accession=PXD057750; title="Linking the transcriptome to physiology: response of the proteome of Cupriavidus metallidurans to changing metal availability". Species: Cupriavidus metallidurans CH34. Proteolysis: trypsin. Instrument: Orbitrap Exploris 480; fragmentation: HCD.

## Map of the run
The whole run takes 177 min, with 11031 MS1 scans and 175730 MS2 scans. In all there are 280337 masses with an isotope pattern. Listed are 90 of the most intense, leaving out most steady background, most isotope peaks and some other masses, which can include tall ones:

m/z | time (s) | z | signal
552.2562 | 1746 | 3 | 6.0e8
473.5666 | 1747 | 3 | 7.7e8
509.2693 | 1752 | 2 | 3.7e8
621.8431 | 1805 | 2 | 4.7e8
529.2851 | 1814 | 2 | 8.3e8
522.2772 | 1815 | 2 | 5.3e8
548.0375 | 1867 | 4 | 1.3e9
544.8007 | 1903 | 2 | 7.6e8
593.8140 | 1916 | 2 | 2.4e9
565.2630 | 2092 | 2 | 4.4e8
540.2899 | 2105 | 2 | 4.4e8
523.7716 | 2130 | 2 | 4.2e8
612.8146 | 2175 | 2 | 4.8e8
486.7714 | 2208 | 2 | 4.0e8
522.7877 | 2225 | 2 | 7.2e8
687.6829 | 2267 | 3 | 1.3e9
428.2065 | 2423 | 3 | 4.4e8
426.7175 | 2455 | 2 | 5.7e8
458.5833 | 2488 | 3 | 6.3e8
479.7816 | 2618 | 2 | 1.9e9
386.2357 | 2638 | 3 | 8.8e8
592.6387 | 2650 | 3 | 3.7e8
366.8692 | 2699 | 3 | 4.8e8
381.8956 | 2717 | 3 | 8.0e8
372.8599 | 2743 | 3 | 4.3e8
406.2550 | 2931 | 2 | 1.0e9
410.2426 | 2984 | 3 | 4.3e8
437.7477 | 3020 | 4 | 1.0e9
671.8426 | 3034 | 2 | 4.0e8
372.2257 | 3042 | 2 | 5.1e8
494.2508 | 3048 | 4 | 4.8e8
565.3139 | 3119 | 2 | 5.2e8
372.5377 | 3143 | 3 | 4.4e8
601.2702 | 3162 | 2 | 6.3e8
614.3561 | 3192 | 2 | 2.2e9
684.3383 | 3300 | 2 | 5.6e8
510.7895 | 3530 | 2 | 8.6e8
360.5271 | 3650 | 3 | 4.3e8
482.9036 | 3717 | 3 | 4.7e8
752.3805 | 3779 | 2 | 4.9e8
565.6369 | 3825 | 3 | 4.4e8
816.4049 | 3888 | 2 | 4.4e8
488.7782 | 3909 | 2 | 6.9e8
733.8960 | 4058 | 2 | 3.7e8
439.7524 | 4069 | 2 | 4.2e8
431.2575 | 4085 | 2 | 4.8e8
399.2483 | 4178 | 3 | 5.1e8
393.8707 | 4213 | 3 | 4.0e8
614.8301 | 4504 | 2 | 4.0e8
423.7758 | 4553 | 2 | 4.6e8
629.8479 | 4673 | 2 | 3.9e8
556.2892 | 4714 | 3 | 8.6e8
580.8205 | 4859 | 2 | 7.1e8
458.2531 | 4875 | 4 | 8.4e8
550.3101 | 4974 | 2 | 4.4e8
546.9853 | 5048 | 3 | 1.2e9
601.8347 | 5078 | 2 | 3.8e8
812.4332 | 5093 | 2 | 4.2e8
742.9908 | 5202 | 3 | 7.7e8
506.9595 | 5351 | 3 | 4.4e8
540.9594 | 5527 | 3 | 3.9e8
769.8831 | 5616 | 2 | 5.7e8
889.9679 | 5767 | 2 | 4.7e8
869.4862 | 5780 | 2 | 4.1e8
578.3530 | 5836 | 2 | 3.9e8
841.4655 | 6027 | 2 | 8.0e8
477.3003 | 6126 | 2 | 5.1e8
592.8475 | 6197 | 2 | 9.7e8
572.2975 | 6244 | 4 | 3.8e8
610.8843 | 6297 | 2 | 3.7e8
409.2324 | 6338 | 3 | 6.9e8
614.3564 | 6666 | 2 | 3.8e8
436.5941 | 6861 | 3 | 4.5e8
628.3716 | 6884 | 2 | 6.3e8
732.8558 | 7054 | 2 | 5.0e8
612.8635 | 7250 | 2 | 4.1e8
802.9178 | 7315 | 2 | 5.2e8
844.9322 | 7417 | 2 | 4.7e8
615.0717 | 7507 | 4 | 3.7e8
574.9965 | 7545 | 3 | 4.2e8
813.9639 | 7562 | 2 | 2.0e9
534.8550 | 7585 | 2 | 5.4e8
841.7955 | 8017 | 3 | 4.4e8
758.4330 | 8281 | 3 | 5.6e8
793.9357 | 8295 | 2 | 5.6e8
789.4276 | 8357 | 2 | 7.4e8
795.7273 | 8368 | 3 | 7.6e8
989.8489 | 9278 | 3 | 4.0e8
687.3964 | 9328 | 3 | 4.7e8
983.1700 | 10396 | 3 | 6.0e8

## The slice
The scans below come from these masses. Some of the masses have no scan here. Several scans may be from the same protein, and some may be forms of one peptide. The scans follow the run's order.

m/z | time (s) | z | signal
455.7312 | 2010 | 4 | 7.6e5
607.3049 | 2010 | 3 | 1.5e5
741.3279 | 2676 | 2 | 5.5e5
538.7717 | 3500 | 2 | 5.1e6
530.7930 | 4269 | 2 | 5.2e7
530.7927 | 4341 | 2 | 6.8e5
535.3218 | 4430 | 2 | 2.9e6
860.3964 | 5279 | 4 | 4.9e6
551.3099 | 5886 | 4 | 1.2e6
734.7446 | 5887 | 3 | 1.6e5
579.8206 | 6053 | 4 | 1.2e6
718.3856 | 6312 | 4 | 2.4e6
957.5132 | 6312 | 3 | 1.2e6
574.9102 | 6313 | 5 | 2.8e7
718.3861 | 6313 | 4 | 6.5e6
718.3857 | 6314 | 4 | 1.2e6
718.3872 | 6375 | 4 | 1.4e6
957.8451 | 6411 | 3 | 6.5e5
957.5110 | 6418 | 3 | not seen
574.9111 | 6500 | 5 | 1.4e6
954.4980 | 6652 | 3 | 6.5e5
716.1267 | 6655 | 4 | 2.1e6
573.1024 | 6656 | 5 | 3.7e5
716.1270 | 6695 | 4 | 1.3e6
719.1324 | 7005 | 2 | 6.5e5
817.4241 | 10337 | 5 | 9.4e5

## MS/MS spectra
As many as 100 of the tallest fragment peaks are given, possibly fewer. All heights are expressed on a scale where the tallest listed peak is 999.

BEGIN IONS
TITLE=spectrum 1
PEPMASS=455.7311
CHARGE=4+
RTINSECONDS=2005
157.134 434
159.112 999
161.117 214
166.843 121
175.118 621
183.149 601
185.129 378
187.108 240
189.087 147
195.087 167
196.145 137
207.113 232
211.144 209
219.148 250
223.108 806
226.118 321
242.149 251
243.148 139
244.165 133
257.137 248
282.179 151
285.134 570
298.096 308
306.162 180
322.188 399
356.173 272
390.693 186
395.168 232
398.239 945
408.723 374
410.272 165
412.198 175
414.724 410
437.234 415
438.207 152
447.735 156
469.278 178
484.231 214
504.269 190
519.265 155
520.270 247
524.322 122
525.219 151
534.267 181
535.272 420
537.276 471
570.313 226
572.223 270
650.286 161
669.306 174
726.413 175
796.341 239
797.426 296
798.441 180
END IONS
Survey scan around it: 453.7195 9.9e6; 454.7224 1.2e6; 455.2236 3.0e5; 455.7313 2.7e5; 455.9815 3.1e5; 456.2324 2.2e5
Assignments:
412.198 y4
572.223 y5
285.134 b2
356.173 b3
484.231 b4
669.306 b6
447.735 b8^2+
504.269 b9^2+
395.168 y4-17
796.341 y8-17
390.693 b7-17^2+
257.137 a2
Assignment: HFAQANKPIAAVC[Carbamidomethyl]HGAQ
Est. probability: 99%
Source protein: Intracellular protease/amidase/DJ-1/PfpI family (Rmet_0310, Q1LRN0)

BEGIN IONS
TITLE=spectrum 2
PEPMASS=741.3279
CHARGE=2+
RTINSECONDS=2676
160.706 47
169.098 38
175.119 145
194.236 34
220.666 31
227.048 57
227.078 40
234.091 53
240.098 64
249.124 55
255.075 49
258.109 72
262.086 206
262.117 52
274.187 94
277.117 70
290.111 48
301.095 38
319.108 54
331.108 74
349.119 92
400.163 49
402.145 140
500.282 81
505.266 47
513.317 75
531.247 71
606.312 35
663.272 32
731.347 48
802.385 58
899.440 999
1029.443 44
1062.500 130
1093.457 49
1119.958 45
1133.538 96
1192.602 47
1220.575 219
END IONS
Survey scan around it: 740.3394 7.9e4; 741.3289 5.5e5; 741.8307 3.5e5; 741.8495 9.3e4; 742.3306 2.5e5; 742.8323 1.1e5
Assignments:
175.119 y1
274.187 y2
500.282 y4
731.347 y6
802.385 y7
899.440 y8
1062.500 y9
1133.538 y10
1220.575 y11
262.086 b2
349.119 b3
331.108 b3-18
402.145 b4-18
234.091 a2
169.098 int PA
301.095 int C[Carbamidomethyl]SA-18
319.108 int C[Carbamidomethyl]SA
400.163 int PAC[Carbamidomethyl]A
Assignment: TC[Carbamidomethyl]SAYPAC[Carbamidomethyl]APEVR
Est. probability: 99%
Source protein: Intracellular protease/amidase/DJ-1/PfpI family (Rmet_0310, Q1LRN0)

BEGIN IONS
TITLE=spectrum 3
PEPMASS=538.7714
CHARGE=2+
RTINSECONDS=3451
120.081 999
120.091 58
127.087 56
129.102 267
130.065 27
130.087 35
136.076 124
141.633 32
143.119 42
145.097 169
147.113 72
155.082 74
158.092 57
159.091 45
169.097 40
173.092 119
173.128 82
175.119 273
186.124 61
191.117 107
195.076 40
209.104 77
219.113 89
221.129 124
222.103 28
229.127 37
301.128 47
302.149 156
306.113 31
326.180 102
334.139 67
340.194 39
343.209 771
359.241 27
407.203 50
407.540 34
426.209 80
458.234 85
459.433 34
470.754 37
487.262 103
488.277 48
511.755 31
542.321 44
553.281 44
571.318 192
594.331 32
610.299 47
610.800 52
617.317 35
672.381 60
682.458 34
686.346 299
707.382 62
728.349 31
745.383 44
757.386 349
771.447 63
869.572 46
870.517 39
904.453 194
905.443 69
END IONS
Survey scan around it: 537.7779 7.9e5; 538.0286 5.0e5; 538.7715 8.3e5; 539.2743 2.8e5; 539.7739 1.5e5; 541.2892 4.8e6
Assignments:
175.119 y1
343.209 y3
458.234 y4
571.318 y5
686.346 y6
757.386 y7
904.453 y8
173.092 b2
158.092 y1-17
229.127 y2-17
326.180 y3-17
155.082 b2-18
302.149 b3-18
145.097 a2
169.097 int PA
191.117 int FA-28
219.113 int FA
334.139 int FAD
120.081 imm F
Assignment: ATFADIDPAR
Est. probability: 99%
Source protein: Intracellular protease/amidase/DJ-1/PfpI family (Rmet_0310, Q1LRN0)

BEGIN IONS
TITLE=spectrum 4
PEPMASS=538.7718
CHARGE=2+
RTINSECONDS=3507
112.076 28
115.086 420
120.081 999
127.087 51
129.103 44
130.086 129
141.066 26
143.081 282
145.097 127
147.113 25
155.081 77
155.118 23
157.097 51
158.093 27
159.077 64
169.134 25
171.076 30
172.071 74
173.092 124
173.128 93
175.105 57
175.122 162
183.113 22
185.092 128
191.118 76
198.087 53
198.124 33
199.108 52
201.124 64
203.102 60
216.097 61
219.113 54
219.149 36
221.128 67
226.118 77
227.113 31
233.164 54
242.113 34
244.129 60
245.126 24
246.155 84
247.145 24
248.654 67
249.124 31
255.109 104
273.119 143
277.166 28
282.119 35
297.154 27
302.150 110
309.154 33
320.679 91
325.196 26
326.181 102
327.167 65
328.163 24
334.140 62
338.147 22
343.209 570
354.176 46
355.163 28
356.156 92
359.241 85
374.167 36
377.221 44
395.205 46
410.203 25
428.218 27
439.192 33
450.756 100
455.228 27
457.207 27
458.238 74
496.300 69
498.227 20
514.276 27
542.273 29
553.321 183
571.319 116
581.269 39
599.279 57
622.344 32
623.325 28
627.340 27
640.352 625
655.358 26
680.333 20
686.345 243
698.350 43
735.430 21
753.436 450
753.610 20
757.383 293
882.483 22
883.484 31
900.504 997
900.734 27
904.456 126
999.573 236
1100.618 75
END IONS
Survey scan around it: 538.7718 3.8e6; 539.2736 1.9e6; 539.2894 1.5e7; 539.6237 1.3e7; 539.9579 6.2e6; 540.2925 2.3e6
Same precursor as scan 3. Shared peaks include that scan's b2, y3, y4, y5, y6, y7 and y8.
Assignments:
246.155 y2
343.209 y3
458.238 y4
571.319 y5
686.345 y6
757.383 y7
904.456 y8
173.092 b2
158.093 y1-17
325.196 y3-18
326.181 y3-17
155.081 b2-18
302.150 b3-18
145.097 a2
334.140 int FAD
120.081 imm F
Assignment: ATFADIDPAR
Est. probability: 99%
Source protein: Intracellular protease/amidase/DJ-1/PfpI family (Rmet_0310, Q1LRN0)

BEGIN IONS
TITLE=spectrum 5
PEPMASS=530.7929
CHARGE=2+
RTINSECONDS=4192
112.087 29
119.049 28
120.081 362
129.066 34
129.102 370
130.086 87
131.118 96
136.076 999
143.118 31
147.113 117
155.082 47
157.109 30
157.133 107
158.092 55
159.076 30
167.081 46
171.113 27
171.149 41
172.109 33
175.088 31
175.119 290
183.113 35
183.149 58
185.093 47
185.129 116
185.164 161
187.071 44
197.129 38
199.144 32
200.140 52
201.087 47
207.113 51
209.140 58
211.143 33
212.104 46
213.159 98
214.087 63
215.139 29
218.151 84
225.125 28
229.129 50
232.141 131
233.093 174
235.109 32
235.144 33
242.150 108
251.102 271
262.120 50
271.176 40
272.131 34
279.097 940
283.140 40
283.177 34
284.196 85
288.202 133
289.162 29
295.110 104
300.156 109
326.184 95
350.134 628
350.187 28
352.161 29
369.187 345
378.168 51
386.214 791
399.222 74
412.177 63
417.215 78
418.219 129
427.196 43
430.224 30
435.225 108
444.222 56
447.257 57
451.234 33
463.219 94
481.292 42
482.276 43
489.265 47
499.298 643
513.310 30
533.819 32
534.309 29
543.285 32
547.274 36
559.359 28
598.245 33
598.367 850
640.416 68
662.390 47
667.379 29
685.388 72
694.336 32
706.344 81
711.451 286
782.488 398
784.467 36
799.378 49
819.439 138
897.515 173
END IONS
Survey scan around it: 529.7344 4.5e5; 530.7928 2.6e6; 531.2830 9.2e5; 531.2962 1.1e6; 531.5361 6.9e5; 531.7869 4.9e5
Assignments:
175.119 y1
232.141 y2
289.162 y3
386.214 y4
499.298 y5
598.367 y6
711.451 y7
782.488 y8
897.515 y9
279.097 b2
350.134 b3
463.219 b4
157.109 y1-18
158.092 y1-17
369.187 y4-17
482.276 y5-17
251.102 a2
435.225 a4
155.082 int PG
157.133 int AL-28
159.076 int DA-28
183.149 int IP-28
185.129 int AL
185.164 int LV-28
187.071 int DA
211.143 int IP
212.104 int PGG
213.159 int LV
284.196 int ALV
300.156 int DAL
399.222 int DALV
112.087 imm R-17
136.076 imm Y
Assignment: YDALVIPGGR
Est. probability: 99%
Source protein: Intracellular protease/amidase/DJ-1/PfpI family (Rmet_0310, Q1LRN0)

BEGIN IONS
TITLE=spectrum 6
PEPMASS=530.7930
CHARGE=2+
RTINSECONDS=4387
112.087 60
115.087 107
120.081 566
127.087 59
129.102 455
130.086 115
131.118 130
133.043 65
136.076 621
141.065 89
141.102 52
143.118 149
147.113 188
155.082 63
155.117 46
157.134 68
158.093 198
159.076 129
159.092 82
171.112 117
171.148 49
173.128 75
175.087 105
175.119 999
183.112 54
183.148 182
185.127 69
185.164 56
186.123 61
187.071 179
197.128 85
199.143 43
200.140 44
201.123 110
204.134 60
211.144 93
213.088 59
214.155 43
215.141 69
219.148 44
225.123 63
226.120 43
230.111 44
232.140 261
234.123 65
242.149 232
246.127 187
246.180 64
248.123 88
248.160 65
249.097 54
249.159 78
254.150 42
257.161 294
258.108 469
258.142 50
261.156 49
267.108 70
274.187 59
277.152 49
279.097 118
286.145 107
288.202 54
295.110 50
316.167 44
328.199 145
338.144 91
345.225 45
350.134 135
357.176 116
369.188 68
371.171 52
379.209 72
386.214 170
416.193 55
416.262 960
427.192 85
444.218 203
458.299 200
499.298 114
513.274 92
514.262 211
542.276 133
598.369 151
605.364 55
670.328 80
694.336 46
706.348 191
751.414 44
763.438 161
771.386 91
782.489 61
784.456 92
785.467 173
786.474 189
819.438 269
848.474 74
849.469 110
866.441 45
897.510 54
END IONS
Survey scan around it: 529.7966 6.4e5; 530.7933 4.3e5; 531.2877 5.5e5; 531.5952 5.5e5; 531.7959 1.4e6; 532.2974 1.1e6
The same precursor as scan 5, but 3 min later. Recurring here: scan 5's b3, y1, y2, y4, y5, y6, y8 and y9.
Assignments:
175.119 y1
232.140 y2
386.214 y4
499.298 y5
598.369 y6
782.489 y8
897.510 y9
279.097 b2
350.134 b3
158.093 y1-17
369.188 y4-17
112.087 imm R-17
136.076 imm Y
Assignment: YDALVIPGGR
Est. probability: 99%
Source protein: Intracellular protease/amidase/DJ-1/PfpI family (Rmet_0310, Q1LRN0)

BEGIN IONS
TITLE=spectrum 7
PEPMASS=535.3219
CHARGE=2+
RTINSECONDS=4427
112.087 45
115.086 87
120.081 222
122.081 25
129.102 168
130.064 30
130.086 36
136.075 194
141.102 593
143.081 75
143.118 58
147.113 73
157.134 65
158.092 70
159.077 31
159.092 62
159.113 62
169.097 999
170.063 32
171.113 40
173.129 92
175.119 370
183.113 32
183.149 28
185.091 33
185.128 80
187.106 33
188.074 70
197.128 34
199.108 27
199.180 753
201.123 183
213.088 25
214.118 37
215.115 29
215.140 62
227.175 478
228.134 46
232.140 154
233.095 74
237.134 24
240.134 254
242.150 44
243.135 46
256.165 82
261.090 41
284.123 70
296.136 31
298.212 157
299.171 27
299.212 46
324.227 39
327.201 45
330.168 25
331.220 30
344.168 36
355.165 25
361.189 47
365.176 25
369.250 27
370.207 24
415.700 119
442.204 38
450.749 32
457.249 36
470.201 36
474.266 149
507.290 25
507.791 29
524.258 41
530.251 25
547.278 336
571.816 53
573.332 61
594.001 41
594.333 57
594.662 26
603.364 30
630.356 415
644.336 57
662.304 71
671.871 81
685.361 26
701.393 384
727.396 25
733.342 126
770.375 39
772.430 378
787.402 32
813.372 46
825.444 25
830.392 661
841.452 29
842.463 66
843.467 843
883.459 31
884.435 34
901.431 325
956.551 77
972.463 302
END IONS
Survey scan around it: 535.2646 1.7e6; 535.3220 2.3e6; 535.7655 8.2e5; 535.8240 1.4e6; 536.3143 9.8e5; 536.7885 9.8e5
Assignments:
175.119 y1
232.140 y2
474.266 y4
573.332 y5
630.356 y6
701.393 y7
772.430 y8
843.467 y9
956.551 y10
227.175 b2
298.212 b3
369.250 b4
158.092 y1-17
215.115 y2-17
199.180 a2
214.118 int AAA
228.134 int AGV
256.165 int LAA
299.171 int AAGV
327.201 int LAAA
112.087 imm R-17
Assignment: LLAAAGVLEGR
Est. probability: 99%
Source protein: Intracellular protease/amidase/DJ-1/PfpI family (Rmet_0310, Q1LRN0)

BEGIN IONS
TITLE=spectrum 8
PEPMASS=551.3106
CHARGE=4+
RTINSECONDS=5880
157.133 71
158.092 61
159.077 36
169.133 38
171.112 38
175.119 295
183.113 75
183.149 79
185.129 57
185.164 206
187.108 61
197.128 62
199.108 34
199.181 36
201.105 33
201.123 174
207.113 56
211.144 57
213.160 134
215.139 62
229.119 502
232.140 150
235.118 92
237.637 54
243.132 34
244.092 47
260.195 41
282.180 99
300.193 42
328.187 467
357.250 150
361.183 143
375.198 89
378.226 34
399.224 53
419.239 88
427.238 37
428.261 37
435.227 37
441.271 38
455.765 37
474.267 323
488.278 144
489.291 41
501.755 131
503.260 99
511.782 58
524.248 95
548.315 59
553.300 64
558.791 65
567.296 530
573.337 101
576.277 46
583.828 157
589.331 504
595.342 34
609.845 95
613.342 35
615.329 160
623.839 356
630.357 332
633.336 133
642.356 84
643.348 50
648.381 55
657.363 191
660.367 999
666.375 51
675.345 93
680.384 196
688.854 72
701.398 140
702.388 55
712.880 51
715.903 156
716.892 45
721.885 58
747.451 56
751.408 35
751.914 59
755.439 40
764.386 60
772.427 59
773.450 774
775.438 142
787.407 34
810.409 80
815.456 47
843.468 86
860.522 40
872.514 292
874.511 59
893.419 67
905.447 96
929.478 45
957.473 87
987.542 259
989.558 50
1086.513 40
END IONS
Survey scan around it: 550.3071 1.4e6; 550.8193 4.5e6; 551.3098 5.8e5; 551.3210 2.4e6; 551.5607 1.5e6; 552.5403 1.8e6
Compared with scan 7, the neutral mass is about 1132.58 Da heavier. The peaks in common include that scan's y1, y2, y4, y5, y6, y7, y8 and y9.
Assignments:
175.119 y1
232.140 y2
361.183 y3
474.267 y4
237.637 y4^2+
573.337 y5
630.357 y6
701.398 y7
772.427 y8
843.468 y9
488.278 y15^3+
503.260 b10^2+
567.296 b11^2+
623.839 b12^2+
680.384 b13^2+
715.903 b14^2+
751.408 b15^2+
815.456 b17^2+
158.092 y1-17
613.342 y6-17
197.128 b4-17^2+
282.180 b6-17^2+
558.791 b11-17^2+
615.329 b12-17^2+
399.224 int GVLE
751.914 b15^2+ isotope
Assignment: KPIAAVC[Carbamidomethyl]HGAQLLAAAGVLEGR
Est. probability: 99%
Source protein: Intracellular protease/amidase/DJ-1/PfpI family (Rmet_0310, Q1LRN0)

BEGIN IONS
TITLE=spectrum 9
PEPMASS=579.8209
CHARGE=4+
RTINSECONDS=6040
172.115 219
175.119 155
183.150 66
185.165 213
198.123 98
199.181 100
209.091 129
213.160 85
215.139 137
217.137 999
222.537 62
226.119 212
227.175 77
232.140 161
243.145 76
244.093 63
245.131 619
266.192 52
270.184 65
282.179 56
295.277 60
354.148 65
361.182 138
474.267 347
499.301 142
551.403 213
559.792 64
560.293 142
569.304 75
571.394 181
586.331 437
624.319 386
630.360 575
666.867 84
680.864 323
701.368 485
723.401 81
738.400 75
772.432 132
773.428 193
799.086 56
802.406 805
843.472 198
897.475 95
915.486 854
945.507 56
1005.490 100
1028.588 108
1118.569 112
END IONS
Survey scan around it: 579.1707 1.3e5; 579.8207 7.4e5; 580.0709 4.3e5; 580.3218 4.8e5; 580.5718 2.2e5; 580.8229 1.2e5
Compared with scan 8, the neutral mass is about 114.04 Da heavier. Recurring here: scan 8's y1, y2, y3, y4, y6, y8 and y9. Moved by the same mass, divided by the ion's charge: scan 8's b10^2+ to 560.293 (b11^2+ here), b11^2+ to 624.319 (b12^2+ here), b12^2+ to 680.864 (b13^2+ here).
Assignments:
175.119 y1
232.140 y2
361.182 y3
474.267 y4
630.360 y6
772.432 y8
843.472 y9
243.145 b2
560.293 b11^2+
624.319 b12^2+
680.864 b13^2+
723.401 y15-17^2+
226.119 b2-17
282.179 int PIA
Assignment: NKPIAAVC[Carbamidomethyl]HGAQLLAAAGVLEGR
Est. probability: 99%
Source protein: Intracellular protease/amidase/DJ-1/PfpI family (Rmet_0310, Q1LRN0)

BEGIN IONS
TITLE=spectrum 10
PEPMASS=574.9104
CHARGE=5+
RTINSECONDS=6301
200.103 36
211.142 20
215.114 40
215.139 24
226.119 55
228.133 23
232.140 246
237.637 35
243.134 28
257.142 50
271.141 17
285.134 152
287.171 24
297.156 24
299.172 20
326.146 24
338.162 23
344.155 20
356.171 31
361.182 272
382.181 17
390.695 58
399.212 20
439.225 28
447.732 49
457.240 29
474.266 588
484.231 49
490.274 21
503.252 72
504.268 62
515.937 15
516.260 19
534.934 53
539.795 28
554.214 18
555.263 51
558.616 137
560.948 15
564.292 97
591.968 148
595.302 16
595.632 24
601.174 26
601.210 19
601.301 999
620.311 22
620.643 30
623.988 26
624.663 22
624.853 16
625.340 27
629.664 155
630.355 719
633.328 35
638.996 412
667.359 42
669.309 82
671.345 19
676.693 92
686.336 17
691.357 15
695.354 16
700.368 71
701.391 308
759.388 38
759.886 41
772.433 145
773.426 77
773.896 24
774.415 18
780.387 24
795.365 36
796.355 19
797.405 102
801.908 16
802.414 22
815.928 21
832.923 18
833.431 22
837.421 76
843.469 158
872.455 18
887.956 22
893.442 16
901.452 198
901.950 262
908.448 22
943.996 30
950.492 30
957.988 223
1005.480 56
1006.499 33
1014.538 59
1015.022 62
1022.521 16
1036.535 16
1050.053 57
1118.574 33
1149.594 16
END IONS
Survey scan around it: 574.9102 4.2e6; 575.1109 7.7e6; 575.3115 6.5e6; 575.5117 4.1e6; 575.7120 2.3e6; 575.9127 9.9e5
Compared with scan 9, this peptide measures about 554.26 Da heavier. The peaks in common include that scan's y2, y3, y4, y6, y8 and y9. Moved by the same mass, divided by the ion's charge: scan 9's b2 to 797.405 (b7 here), b11^2+ to 837.421 (b16^2+ here), b12^2+ to 901.452 (b17^2+ here), b13^2+ to 957.988 (b18^2+ here).
Assignments:
232.140 y2
361.182 y3
474.266 y4
237.637 y4^2+
287.171 y5^2+
630.355 y6
701.391 y7
772.433 y8
843.469 y9
285.134 b2
356.171 b3
484.231 b4
555.263 b5
669.309 b6
797.405 b7
399.212 b7^2+
447.732 b8^2+
504.268 b9^2+
539.795 b10^2+
624.853 b12^2+
515.937 b14^3+
801.908 b15^2+
534.934 b15^3+
837.421 b16^2+
558.616 b16^3+
901.452 b17^2+
601.301 b17^3+
957.988 b18^2+
638.996 b18^3+
1014.538 b19^2+
676.693 b19^3+
1050.053 b20^2+
700.368 b20^3+
215.114 y2-17
344.155 y3-17
457.240 y4-17
338.162 b3-18
780.387 b7-17
390.695 b7-17^2+
439.225 b8-17^2+
257.142 a2
200.103 int AQ
211.142 int PI
215.139 int LE-28
228.133 int AGV
243.134 int LE
271.141 int AQA
299.172 int AAGV
802.414 b15^2+ isotope
901.950 b17^2+ isotope
Assignment: HFAQANKPIAAVC[Carbamidomethyl]HGAQLLAAAGVLEGR
Est. probability: 99%
Source protein: Intracellular protease/amidase/DJ-1/PfpI family (Rmet_0310, Q1LRN0)

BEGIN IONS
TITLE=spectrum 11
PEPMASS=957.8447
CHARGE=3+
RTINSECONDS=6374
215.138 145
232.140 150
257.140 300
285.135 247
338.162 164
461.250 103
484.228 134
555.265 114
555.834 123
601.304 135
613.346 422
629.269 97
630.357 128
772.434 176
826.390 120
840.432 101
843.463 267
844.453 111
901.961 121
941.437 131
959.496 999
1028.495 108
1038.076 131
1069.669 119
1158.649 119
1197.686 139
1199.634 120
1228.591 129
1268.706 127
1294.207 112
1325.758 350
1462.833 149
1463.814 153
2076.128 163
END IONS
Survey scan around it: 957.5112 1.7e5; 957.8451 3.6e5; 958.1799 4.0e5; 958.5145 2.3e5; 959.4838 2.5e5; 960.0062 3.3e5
Assignments:
232.140 y2
630.357 y6
772.434 y8
843.463 y9
1197.686 y12
1325.758 y14
1462.833 y15
1158.649 y23^2+
285.135 b2
484.228 b4
555.265 b5
338.162 b3-18
257.140 a2
Assignment: HFAQANKPIAAVC[Carbamidomethyl]HGAQLLAAAGVLEGR picked at isotope +1
Est. probability: 85%
Source protein: Intracellular protease/amidase/DJ-1/PfpI family (Rmet_0310, Q1LRN0)

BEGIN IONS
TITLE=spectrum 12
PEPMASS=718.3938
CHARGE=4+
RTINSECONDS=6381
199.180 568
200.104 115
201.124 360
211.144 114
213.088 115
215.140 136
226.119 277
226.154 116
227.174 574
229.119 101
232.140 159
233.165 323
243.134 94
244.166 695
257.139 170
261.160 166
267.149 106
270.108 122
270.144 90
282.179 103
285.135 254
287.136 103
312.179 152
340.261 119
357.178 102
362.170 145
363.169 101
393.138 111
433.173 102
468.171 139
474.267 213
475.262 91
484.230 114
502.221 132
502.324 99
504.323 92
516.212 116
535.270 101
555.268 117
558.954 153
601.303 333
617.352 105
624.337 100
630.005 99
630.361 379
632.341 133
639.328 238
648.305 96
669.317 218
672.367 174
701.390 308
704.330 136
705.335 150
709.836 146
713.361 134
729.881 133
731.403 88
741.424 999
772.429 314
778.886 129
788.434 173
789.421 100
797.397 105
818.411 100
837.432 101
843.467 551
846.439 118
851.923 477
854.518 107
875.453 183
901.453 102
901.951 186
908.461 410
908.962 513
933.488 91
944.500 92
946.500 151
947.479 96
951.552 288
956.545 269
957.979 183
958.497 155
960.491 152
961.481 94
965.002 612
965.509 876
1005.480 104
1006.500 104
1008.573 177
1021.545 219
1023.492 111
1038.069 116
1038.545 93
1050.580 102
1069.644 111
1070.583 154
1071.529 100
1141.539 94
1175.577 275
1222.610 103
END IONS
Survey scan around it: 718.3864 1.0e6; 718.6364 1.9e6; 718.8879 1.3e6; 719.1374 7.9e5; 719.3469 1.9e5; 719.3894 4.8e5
The same neutral mass as scan 10, at another charge. Recurring here: that scan's b17^3+, b18^2+, y2, y4, y6, y7, y8 and y9.
Assignments:
232.140 y2
474.267 y4
630.361 y6
701.390 y7
772.429 y8
843.467 y9
956.545 y10
1069.644 y11
285.135 b2
484.230 b4
555.268 b5
669.317 b6
797.397 b7
837.432 b16^2+
901.453 b17^2+
601.303 b17^3+
957.979 b18^2+
257.139 a2
200.104 int AAG
282.179 int PIA
901.951 b17^2+ isotope
Assignment: HFAQANKPIAAVC[Carbamidomethyl]HGAQLLAAAGVLEGR
Est. probability: 90%
Source protein: Intracellular protease/amidase/DJ-1/PfpI family (Rmet_0310, Q1LRN0)

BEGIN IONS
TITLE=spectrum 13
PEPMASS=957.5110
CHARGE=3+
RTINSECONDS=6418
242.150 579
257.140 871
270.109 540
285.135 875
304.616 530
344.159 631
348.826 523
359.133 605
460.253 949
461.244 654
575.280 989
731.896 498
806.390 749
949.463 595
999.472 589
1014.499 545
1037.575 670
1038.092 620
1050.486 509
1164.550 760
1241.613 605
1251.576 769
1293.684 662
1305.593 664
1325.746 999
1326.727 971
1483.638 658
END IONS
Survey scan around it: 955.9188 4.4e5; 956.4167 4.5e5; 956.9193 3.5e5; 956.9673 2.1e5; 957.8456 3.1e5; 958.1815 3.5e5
Assignments:
1325.746 y14
731.896 y15^2+
1037.575 y21^2+
1293.684 y26^2+
285.135 b2
344.159 y3-17
949.463 b18-17^2+
257.140 a2
242.150 int AAV
Assignment: HFAQANKPIAAVC[Carbamidomethyl]HGAQLLAAAGVLEGR
Est. probability: 60%
Source protein: Intracellular protease/amidase/DJ-1/PfpI family (Rmet_0310, Q1LRN0), if the peptide is right

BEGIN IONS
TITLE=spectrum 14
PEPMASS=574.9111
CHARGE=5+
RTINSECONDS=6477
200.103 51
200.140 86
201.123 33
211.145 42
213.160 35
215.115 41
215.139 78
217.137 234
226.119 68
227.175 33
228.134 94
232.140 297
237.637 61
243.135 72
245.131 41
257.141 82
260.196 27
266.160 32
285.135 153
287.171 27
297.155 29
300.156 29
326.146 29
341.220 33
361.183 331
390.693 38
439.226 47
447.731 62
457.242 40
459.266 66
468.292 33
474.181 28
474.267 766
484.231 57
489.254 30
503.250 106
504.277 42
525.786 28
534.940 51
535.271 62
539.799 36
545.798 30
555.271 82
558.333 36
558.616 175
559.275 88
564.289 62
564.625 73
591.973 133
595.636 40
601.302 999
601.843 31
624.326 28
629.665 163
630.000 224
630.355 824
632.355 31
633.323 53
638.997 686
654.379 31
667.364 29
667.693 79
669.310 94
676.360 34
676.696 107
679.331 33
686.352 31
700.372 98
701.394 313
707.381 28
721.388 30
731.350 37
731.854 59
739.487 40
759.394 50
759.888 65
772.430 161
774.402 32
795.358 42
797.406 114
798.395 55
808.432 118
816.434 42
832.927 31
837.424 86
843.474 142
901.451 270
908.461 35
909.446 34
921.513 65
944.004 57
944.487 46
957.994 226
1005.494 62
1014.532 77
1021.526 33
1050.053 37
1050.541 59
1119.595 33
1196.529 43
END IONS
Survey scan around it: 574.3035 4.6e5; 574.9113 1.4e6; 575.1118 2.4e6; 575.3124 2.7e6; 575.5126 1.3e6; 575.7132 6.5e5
Same precursor as scan 10, but 3 min later. Recurring here: that scan's y3, y4, y4^2+, y5^2+, y6, y7, y8 and y9.
Assignments:
232.140 y2
361.183 y3
474.267 y4
237.637 y4^2+
287.171 y5^2+
630.355 y6
701.394 y7
772.430 y8
843.474 y9
285.135 b2
484.231 b4
555.271 b5
669.310 b6
797.406 b7
447.731 b8^2+
504.277 b9^2+
539.799 b10^2+
534.940 b15^3+
837.424 b16^2+
558.616 b16^3+
901.451 b17^2+
601.302 b17^3+
957.994 b18^2+
638.997 b18^3+
1014.532 b19^2+
676.696 b19^3+
1050.053 b20^2+
700.372 b20^3+
215.115 y2-17
457.242 y4-17
654.379 y14-18^2+
390.693 b7-17^2+
257.141 a2
200.103 int AQ
211.145 int PI
213.160 int VL
215.139 int LE-28
227.175 int LL
228.134 int AGV
243.135 int LE
300.156 int LEG
341.220 int AGVL
535.271 b15^3+ isotope
Assignment: HFAQANKPIAAVC[Carbamidomethyl]HGAQLLAAAGVLEGR
Est. probability: 99%
Source protein: Intracellular protease/amidase/DJ-1/PfpI family (Rmet_0310, Q1LRN0)

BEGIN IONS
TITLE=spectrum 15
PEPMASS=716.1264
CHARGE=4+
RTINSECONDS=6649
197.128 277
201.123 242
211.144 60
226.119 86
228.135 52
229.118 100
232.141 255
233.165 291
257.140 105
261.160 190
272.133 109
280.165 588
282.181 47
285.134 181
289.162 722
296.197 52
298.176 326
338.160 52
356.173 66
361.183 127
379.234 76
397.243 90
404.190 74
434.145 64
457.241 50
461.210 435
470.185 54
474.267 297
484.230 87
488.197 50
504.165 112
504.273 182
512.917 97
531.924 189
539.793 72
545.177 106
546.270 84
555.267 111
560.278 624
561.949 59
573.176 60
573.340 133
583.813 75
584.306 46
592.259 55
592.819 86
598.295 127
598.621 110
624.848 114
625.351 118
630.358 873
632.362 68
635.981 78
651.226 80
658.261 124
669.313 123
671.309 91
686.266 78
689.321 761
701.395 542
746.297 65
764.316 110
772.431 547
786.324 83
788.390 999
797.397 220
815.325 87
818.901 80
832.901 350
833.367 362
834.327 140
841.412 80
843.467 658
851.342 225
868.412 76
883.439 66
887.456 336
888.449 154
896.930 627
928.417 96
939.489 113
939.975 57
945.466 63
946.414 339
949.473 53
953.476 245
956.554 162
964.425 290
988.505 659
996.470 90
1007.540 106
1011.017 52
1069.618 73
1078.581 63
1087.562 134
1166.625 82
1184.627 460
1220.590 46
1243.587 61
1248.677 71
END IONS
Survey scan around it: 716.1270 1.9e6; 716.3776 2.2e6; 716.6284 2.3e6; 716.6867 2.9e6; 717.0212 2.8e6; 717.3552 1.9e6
Against scan 10, the neutral mass is about 9.04 Da lighter. Recurring here: that scan's b12^2+, y2, y3, y4, y6, y7, y8 and y9. Moved by the same mass, divided by the ion's charge: that scan's b14^3+ to 512.917, b15^3+ to 531.924, b16^2+ to 832.901, b17^2+ to 896.930, b17^3+ to 598.295.
Assignments:
232.141 y2
361.183 y3
474.267 y4
573.340 y5
630.358 y6
701.395 y7
772.431 y8
843.467 y9
956.554 y10
285.134 b2
356.173 b3
484.230 b4
555.267 b5
669.313 b6
797.397 b7
1007.540 b9
504.273 b9^2+
1078.581 b10
539.793 b10^2+
1248.677 b12
624.848 b12^2+
512.917 b14^3+
531.924 b15^3+
832.901 b16^2+
896.930 b17^2+
598.295 b17^3+
953.476 b18^2+
635.981 b18^3+
457.241 y4-17
338.160 b3-18
257.140 a2
211.144 int PI
228.135 int AGV
282.181 int PIA
625.351 b12^2+ isotope
Assignment: HFAQANKPIAAVC[Trioxidation]HGAQLLAAAGVLEGR
Est. probability: 85%
Source protein: Intracellular protease/amidase/DJ-1/PfpI family (Rmet_0310, Q1LRN0)

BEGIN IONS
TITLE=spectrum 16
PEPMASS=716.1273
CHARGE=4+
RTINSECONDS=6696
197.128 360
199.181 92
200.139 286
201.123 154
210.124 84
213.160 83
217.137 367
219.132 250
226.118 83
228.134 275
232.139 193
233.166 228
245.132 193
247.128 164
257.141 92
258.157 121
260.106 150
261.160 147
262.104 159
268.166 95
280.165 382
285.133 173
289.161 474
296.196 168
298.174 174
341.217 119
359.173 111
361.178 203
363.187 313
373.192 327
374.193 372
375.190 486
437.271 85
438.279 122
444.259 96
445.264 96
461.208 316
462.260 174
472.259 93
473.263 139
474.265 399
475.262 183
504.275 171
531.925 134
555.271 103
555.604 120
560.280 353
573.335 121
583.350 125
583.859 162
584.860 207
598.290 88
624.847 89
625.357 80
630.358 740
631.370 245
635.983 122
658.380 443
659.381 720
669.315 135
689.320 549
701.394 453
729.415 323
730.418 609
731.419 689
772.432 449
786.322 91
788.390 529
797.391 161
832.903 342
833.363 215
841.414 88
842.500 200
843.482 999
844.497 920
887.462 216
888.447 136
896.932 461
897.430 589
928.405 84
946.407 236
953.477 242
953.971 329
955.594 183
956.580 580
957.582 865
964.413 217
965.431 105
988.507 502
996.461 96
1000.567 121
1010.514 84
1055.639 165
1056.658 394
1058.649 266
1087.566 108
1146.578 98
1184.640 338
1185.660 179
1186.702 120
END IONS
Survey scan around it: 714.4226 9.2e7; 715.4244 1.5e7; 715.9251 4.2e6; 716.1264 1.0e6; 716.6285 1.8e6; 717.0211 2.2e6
Same precursor as scan 15. Recurring here: that scan's b18^2+, b18^3+, y2, y4, y5, y6, y7 and y8.
Assignments:
232.139 y2
474.265 y4
573.335 y5
630.358 y6
701.394 y7
772.432 y8
285.133 b2
555.271 b5
669.315 b6
504.275 b9^2+
624.847 b12^2+
531.925 b15^3+
832.903 b16^2+
555.604 b16^3+
896.932 b17^2+
598.290 b17^3+
953.477 b18^2+
635.983 b18^3+
257.141 a2
228.134 int AGV
341.217 int AGVL
897.430 b17^2+ isotope
953.971 b18^2+ isotope
Assignment: HFAQANKPIAAVC[Trioxidation]HGAQLLAAAGVLEGR
Est. probability: 85%
Source protein: Intracellular protease/amidase/DJ-1/PfpI family (Rmet_0310, Q1LRN0)

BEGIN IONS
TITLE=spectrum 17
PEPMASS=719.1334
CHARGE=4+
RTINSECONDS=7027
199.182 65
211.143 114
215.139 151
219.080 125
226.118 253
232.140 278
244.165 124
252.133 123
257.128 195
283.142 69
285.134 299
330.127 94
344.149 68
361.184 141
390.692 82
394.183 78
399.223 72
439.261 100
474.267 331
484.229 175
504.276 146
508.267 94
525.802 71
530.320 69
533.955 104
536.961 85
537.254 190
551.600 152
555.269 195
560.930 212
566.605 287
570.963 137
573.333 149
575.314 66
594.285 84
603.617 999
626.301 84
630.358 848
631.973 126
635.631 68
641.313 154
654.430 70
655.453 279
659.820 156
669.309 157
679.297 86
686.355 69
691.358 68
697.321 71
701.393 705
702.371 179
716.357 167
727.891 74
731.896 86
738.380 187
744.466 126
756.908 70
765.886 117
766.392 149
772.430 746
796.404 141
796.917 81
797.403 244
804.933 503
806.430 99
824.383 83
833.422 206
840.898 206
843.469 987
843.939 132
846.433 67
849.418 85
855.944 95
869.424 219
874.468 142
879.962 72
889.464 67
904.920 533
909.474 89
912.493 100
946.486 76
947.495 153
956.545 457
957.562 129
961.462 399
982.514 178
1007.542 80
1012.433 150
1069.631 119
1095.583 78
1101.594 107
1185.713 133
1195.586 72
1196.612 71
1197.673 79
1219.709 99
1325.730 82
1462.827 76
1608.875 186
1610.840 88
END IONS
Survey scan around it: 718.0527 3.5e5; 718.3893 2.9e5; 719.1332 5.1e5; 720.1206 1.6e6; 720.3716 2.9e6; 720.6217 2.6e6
Assignments:
232.140 y2
361.184 y3
474.267 y4
573.333 y5
630.358 y6
701.393 y7
772.430 y8
843.469 y9
956.545 y10
1069.631 y11
285.134 b2
484.229 b4
555.269 b5
669.309 b6
797.403 b7
1007.542 b9
504.276 b9^2+
575.314 b11^2+
537.254 b5-18
390.692 b7-17^2+
641.313 a6
399.223 int GVLE
Assignment: HFAQANKPIAAVC[Carbamidomethyl]HGAQ[Deamidated]LLAAAGVLEGR picked at isotope +2
Est. probability: 45%
Not ruled out: HFAQANKPIAAVC[Carbamidomethyl]HGAQLLAAAGVLEGR picked at isotope +3 40%
Deamidation and a 13C precursor both add about 1 Da.
Source protein: Intracellular protease/amidase/DJ-1/PfpI family (Rmet_0310, Q1LRN0)

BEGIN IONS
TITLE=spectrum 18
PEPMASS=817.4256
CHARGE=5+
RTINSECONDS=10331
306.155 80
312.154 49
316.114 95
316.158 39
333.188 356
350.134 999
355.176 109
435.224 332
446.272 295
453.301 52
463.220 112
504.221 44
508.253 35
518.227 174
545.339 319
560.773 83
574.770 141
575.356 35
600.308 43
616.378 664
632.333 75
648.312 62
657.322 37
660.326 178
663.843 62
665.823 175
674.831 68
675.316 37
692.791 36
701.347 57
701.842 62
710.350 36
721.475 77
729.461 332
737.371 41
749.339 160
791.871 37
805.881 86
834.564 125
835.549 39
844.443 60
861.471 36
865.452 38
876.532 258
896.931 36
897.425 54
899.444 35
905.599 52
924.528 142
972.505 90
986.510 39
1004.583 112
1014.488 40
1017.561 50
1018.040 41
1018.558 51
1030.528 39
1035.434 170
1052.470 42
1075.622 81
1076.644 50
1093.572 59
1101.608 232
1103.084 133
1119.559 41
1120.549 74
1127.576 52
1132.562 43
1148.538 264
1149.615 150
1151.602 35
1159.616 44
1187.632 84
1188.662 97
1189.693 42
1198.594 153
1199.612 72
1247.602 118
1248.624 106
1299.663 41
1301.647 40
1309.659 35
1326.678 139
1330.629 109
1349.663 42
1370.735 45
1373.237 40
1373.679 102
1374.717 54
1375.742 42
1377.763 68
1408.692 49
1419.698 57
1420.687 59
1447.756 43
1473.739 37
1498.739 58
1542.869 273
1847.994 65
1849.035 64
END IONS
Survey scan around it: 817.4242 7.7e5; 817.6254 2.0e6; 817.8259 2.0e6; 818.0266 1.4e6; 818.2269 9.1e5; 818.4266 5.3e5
Assignments:
333.188 y3
446.272 y4
545.339 y5
616.378 y6
729.461 y7
876.532 y8
1004.583 y9
1075.622 y10
1542.869 y14
1847.994 y17
924.528 y17^2+
1017.561 y18^2+
1101.608 y20^2+
1187.632 y22^2+
350.134 b3
463.220 b4
749.339 b14^2+
805.881 b15^2+
316.158 y3-17
1370.735 y26-17^2+
896.931 b17-18^2+
897.425 b17-17^2+
435.224 a4
306.155 int PAH
312.154 int PVD
355.176 int PAW
648.312 int PVDQAH
660.326 int PAWPAH
Assignment: YADIPVDQAHTDGNLVTAPAWPAHPAWLAQFLAVLGTR
Est. probability: 90%
Source protein: Intracellular protease/amidase/DJ-1/PfpI family (Rmet_0310, Q1LRN0)

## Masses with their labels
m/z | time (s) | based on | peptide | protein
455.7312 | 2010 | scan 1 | HFAQANKPIAAVC[Carbamidomethyl]HGAQ | Intracellular protease/amidase/DJ-1/PfpI family (Q1LRN0)
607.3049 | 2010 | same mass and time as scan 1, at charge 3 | HFAQANKPIAAVC[Carbamidomethyl]HGAQ | Intracellular protease/amidase/DJ-1/PfpI family (Q1LRN0)
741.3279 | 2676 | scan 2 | TC[Carbamidomethyl]SAYPAC[Carbamidomethyl]APEVR | Intracellular protease/amidase/DJ-1/PfpI family (Q1LRN0)
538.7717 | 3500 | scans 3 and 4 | ATFADIDPAR | Intracellular protease/amidase/DJ-1/PfpI family (Q1LRN0)
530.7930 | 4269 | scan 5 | YDALVIPGGR | Intracellular protease/amidase/DJ-1/PfpI family (Q1LRN0)
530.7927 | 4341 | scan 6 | YDALVIPGGR | Intracellular protease/amidase/DJ-1/PfpI family (Q1LRN0)
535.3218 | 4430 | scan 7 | LLAAAGVLEGR | Intracellular protease/amidase/DJ-1/PfpI family (Q1LRN0)
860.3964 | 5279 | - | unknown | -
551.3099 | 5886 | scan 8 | KPIAAVC[Carbamidomethyl]HGAQLLAAAGVLEGR | Intracellular protease/amidase/DJ-1/PfpI family (Q1LRN0)
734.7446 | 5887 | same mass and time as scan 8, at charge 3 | KPIAAVC[Carbamidomethyl]HGAQLLAAAGVLEGR | Intracellular protease/amidase/DJ-1/PfpI family (Q1LRN0)
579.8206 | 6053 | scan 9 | NKPIAAVC[Carbamidomethyl]HGAQLLAAAGVLEGR | Intracellular protease/amidase/DJ-1/PfpI family (Q1LRN0)
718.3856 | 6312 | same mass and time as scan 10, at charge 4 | HFAQANKPIAAVC[Carbamidomethyl]HGAQLLAAAGVLEGR | Intracellular protease/amidase/DJ-1/PfpI family (Q1LRN0)
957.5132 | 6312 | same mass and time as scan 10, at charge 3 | HFAQANKPIAAVC[Carbamidomethyl]HGAQLLAAAGVLEGR | Intracellular protease/amidase/DJ-1/PfpI family (Q1LRN0)
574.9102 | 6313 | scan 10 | HFAQANKPIAAVC[Carbamidomethyl]HGAQLLAAAGVLEGR | Intracellular protease/amidase/DJ-1/PfpI family (Q1LRN0)
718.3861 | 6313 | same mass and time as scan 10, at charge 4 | HFAQANKPIAAVC[Carbamidomethyl]HGAQLLAAAGVLEGR | Intracellular protease/amidase/DJ-1/PfpI family (Q1LRN0)
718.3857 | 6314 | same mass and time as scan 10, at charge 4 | HFAQANKPIAAVC[Carbamidomethyl]HGAQLLAAAGVLEGR | Intracellular protease/amidase/DJ-1/PfpI family (Q1LRN0)
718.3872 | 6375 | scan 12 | HFAQANKPIAAVC[Carbamidomethyl]HGAQLLAAAGVLEGR | Intracellular protease/amidase/DJ-1/PfpI family (Q1LRN0)
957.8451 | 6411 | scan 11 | HFAQANKPIAAVC[Carbamidomethyl]HGAQLLAAAGVLEGR picked at isotope +1 | Intracellular protease/amidase/DJ-1/PfpI family (Q1LRN0)
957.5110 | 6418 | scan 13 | HFAQANKPIAAVC[Carbamidomethyl]HGAQLLAAAGVLEGR (uncertain) | Intracellular protease/amidase/DJ-1/PfpI family (Q1LRN0), if the peptide is right
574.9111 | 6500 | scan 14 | HFAQANKPIAAVC[Carbamidomethyl]HGAQLLAAAGVLEGR | Intracellular protease/amidase/DJ-1/PfpI family (Q1LRN0)
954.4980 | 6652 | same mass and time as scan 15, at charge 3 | HFAQANKPIAAVC[Trioxidation]HGAQLLAAAGVLEGR | Intracellular protease/amidase/DJ-1/PfpI family (Q1LRN0)
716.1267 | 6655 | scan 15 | HFAQANKPIAAVC[Trioxidation]HGAQLLAAAGVLEGR | Intracellular protease/amidase/DJ-1/PfpI family (Q1LRN0)
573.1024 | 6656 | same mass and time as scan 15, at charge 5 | HFAQANKPIAAVC[Trioxidation]HGAQLLAAAGVLEGR | Intracellular protease/amidase/DJ-1/PfpI family (Q1LRN0)
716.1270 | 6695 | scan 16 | HFAQANKPIAAVC[Trioxidation]HGAQLLAAAGVLEGR | Intracellular protease/amidase/DJ-1/PfpI family (Q1LRN0)
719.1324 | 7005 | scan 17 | HFAQANKPIAAVC[Carbamidomethyl]HGAQ[Deamidated]LLAAAGVLEGR picked at isotope +2 (uncertain) | Intracellular protease/amidase/DJ-1/PfpI family (Q1LRN0)
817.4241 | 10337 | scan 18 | YADIPVDQAHTDGNLVTAPAWPAHPAWLAQFLAVLGTR | Intracellular protease/amidase/DJ-1/PfpI family (Q1LRN0)

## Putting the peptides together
- Scans 1, 2, 3, 4, 5, 6, 7, 8, 9, 10, 11, 12, 14, 15, 16, 17 and 18: 9 peptides of Intracellular protease/amidase/DJ-1/PfpI family (Rmet_0310, Q1LRN0). These scans cover residues 87-106, 123-163 and 169-206 of its 209 residues. Scan 13 may belong here too.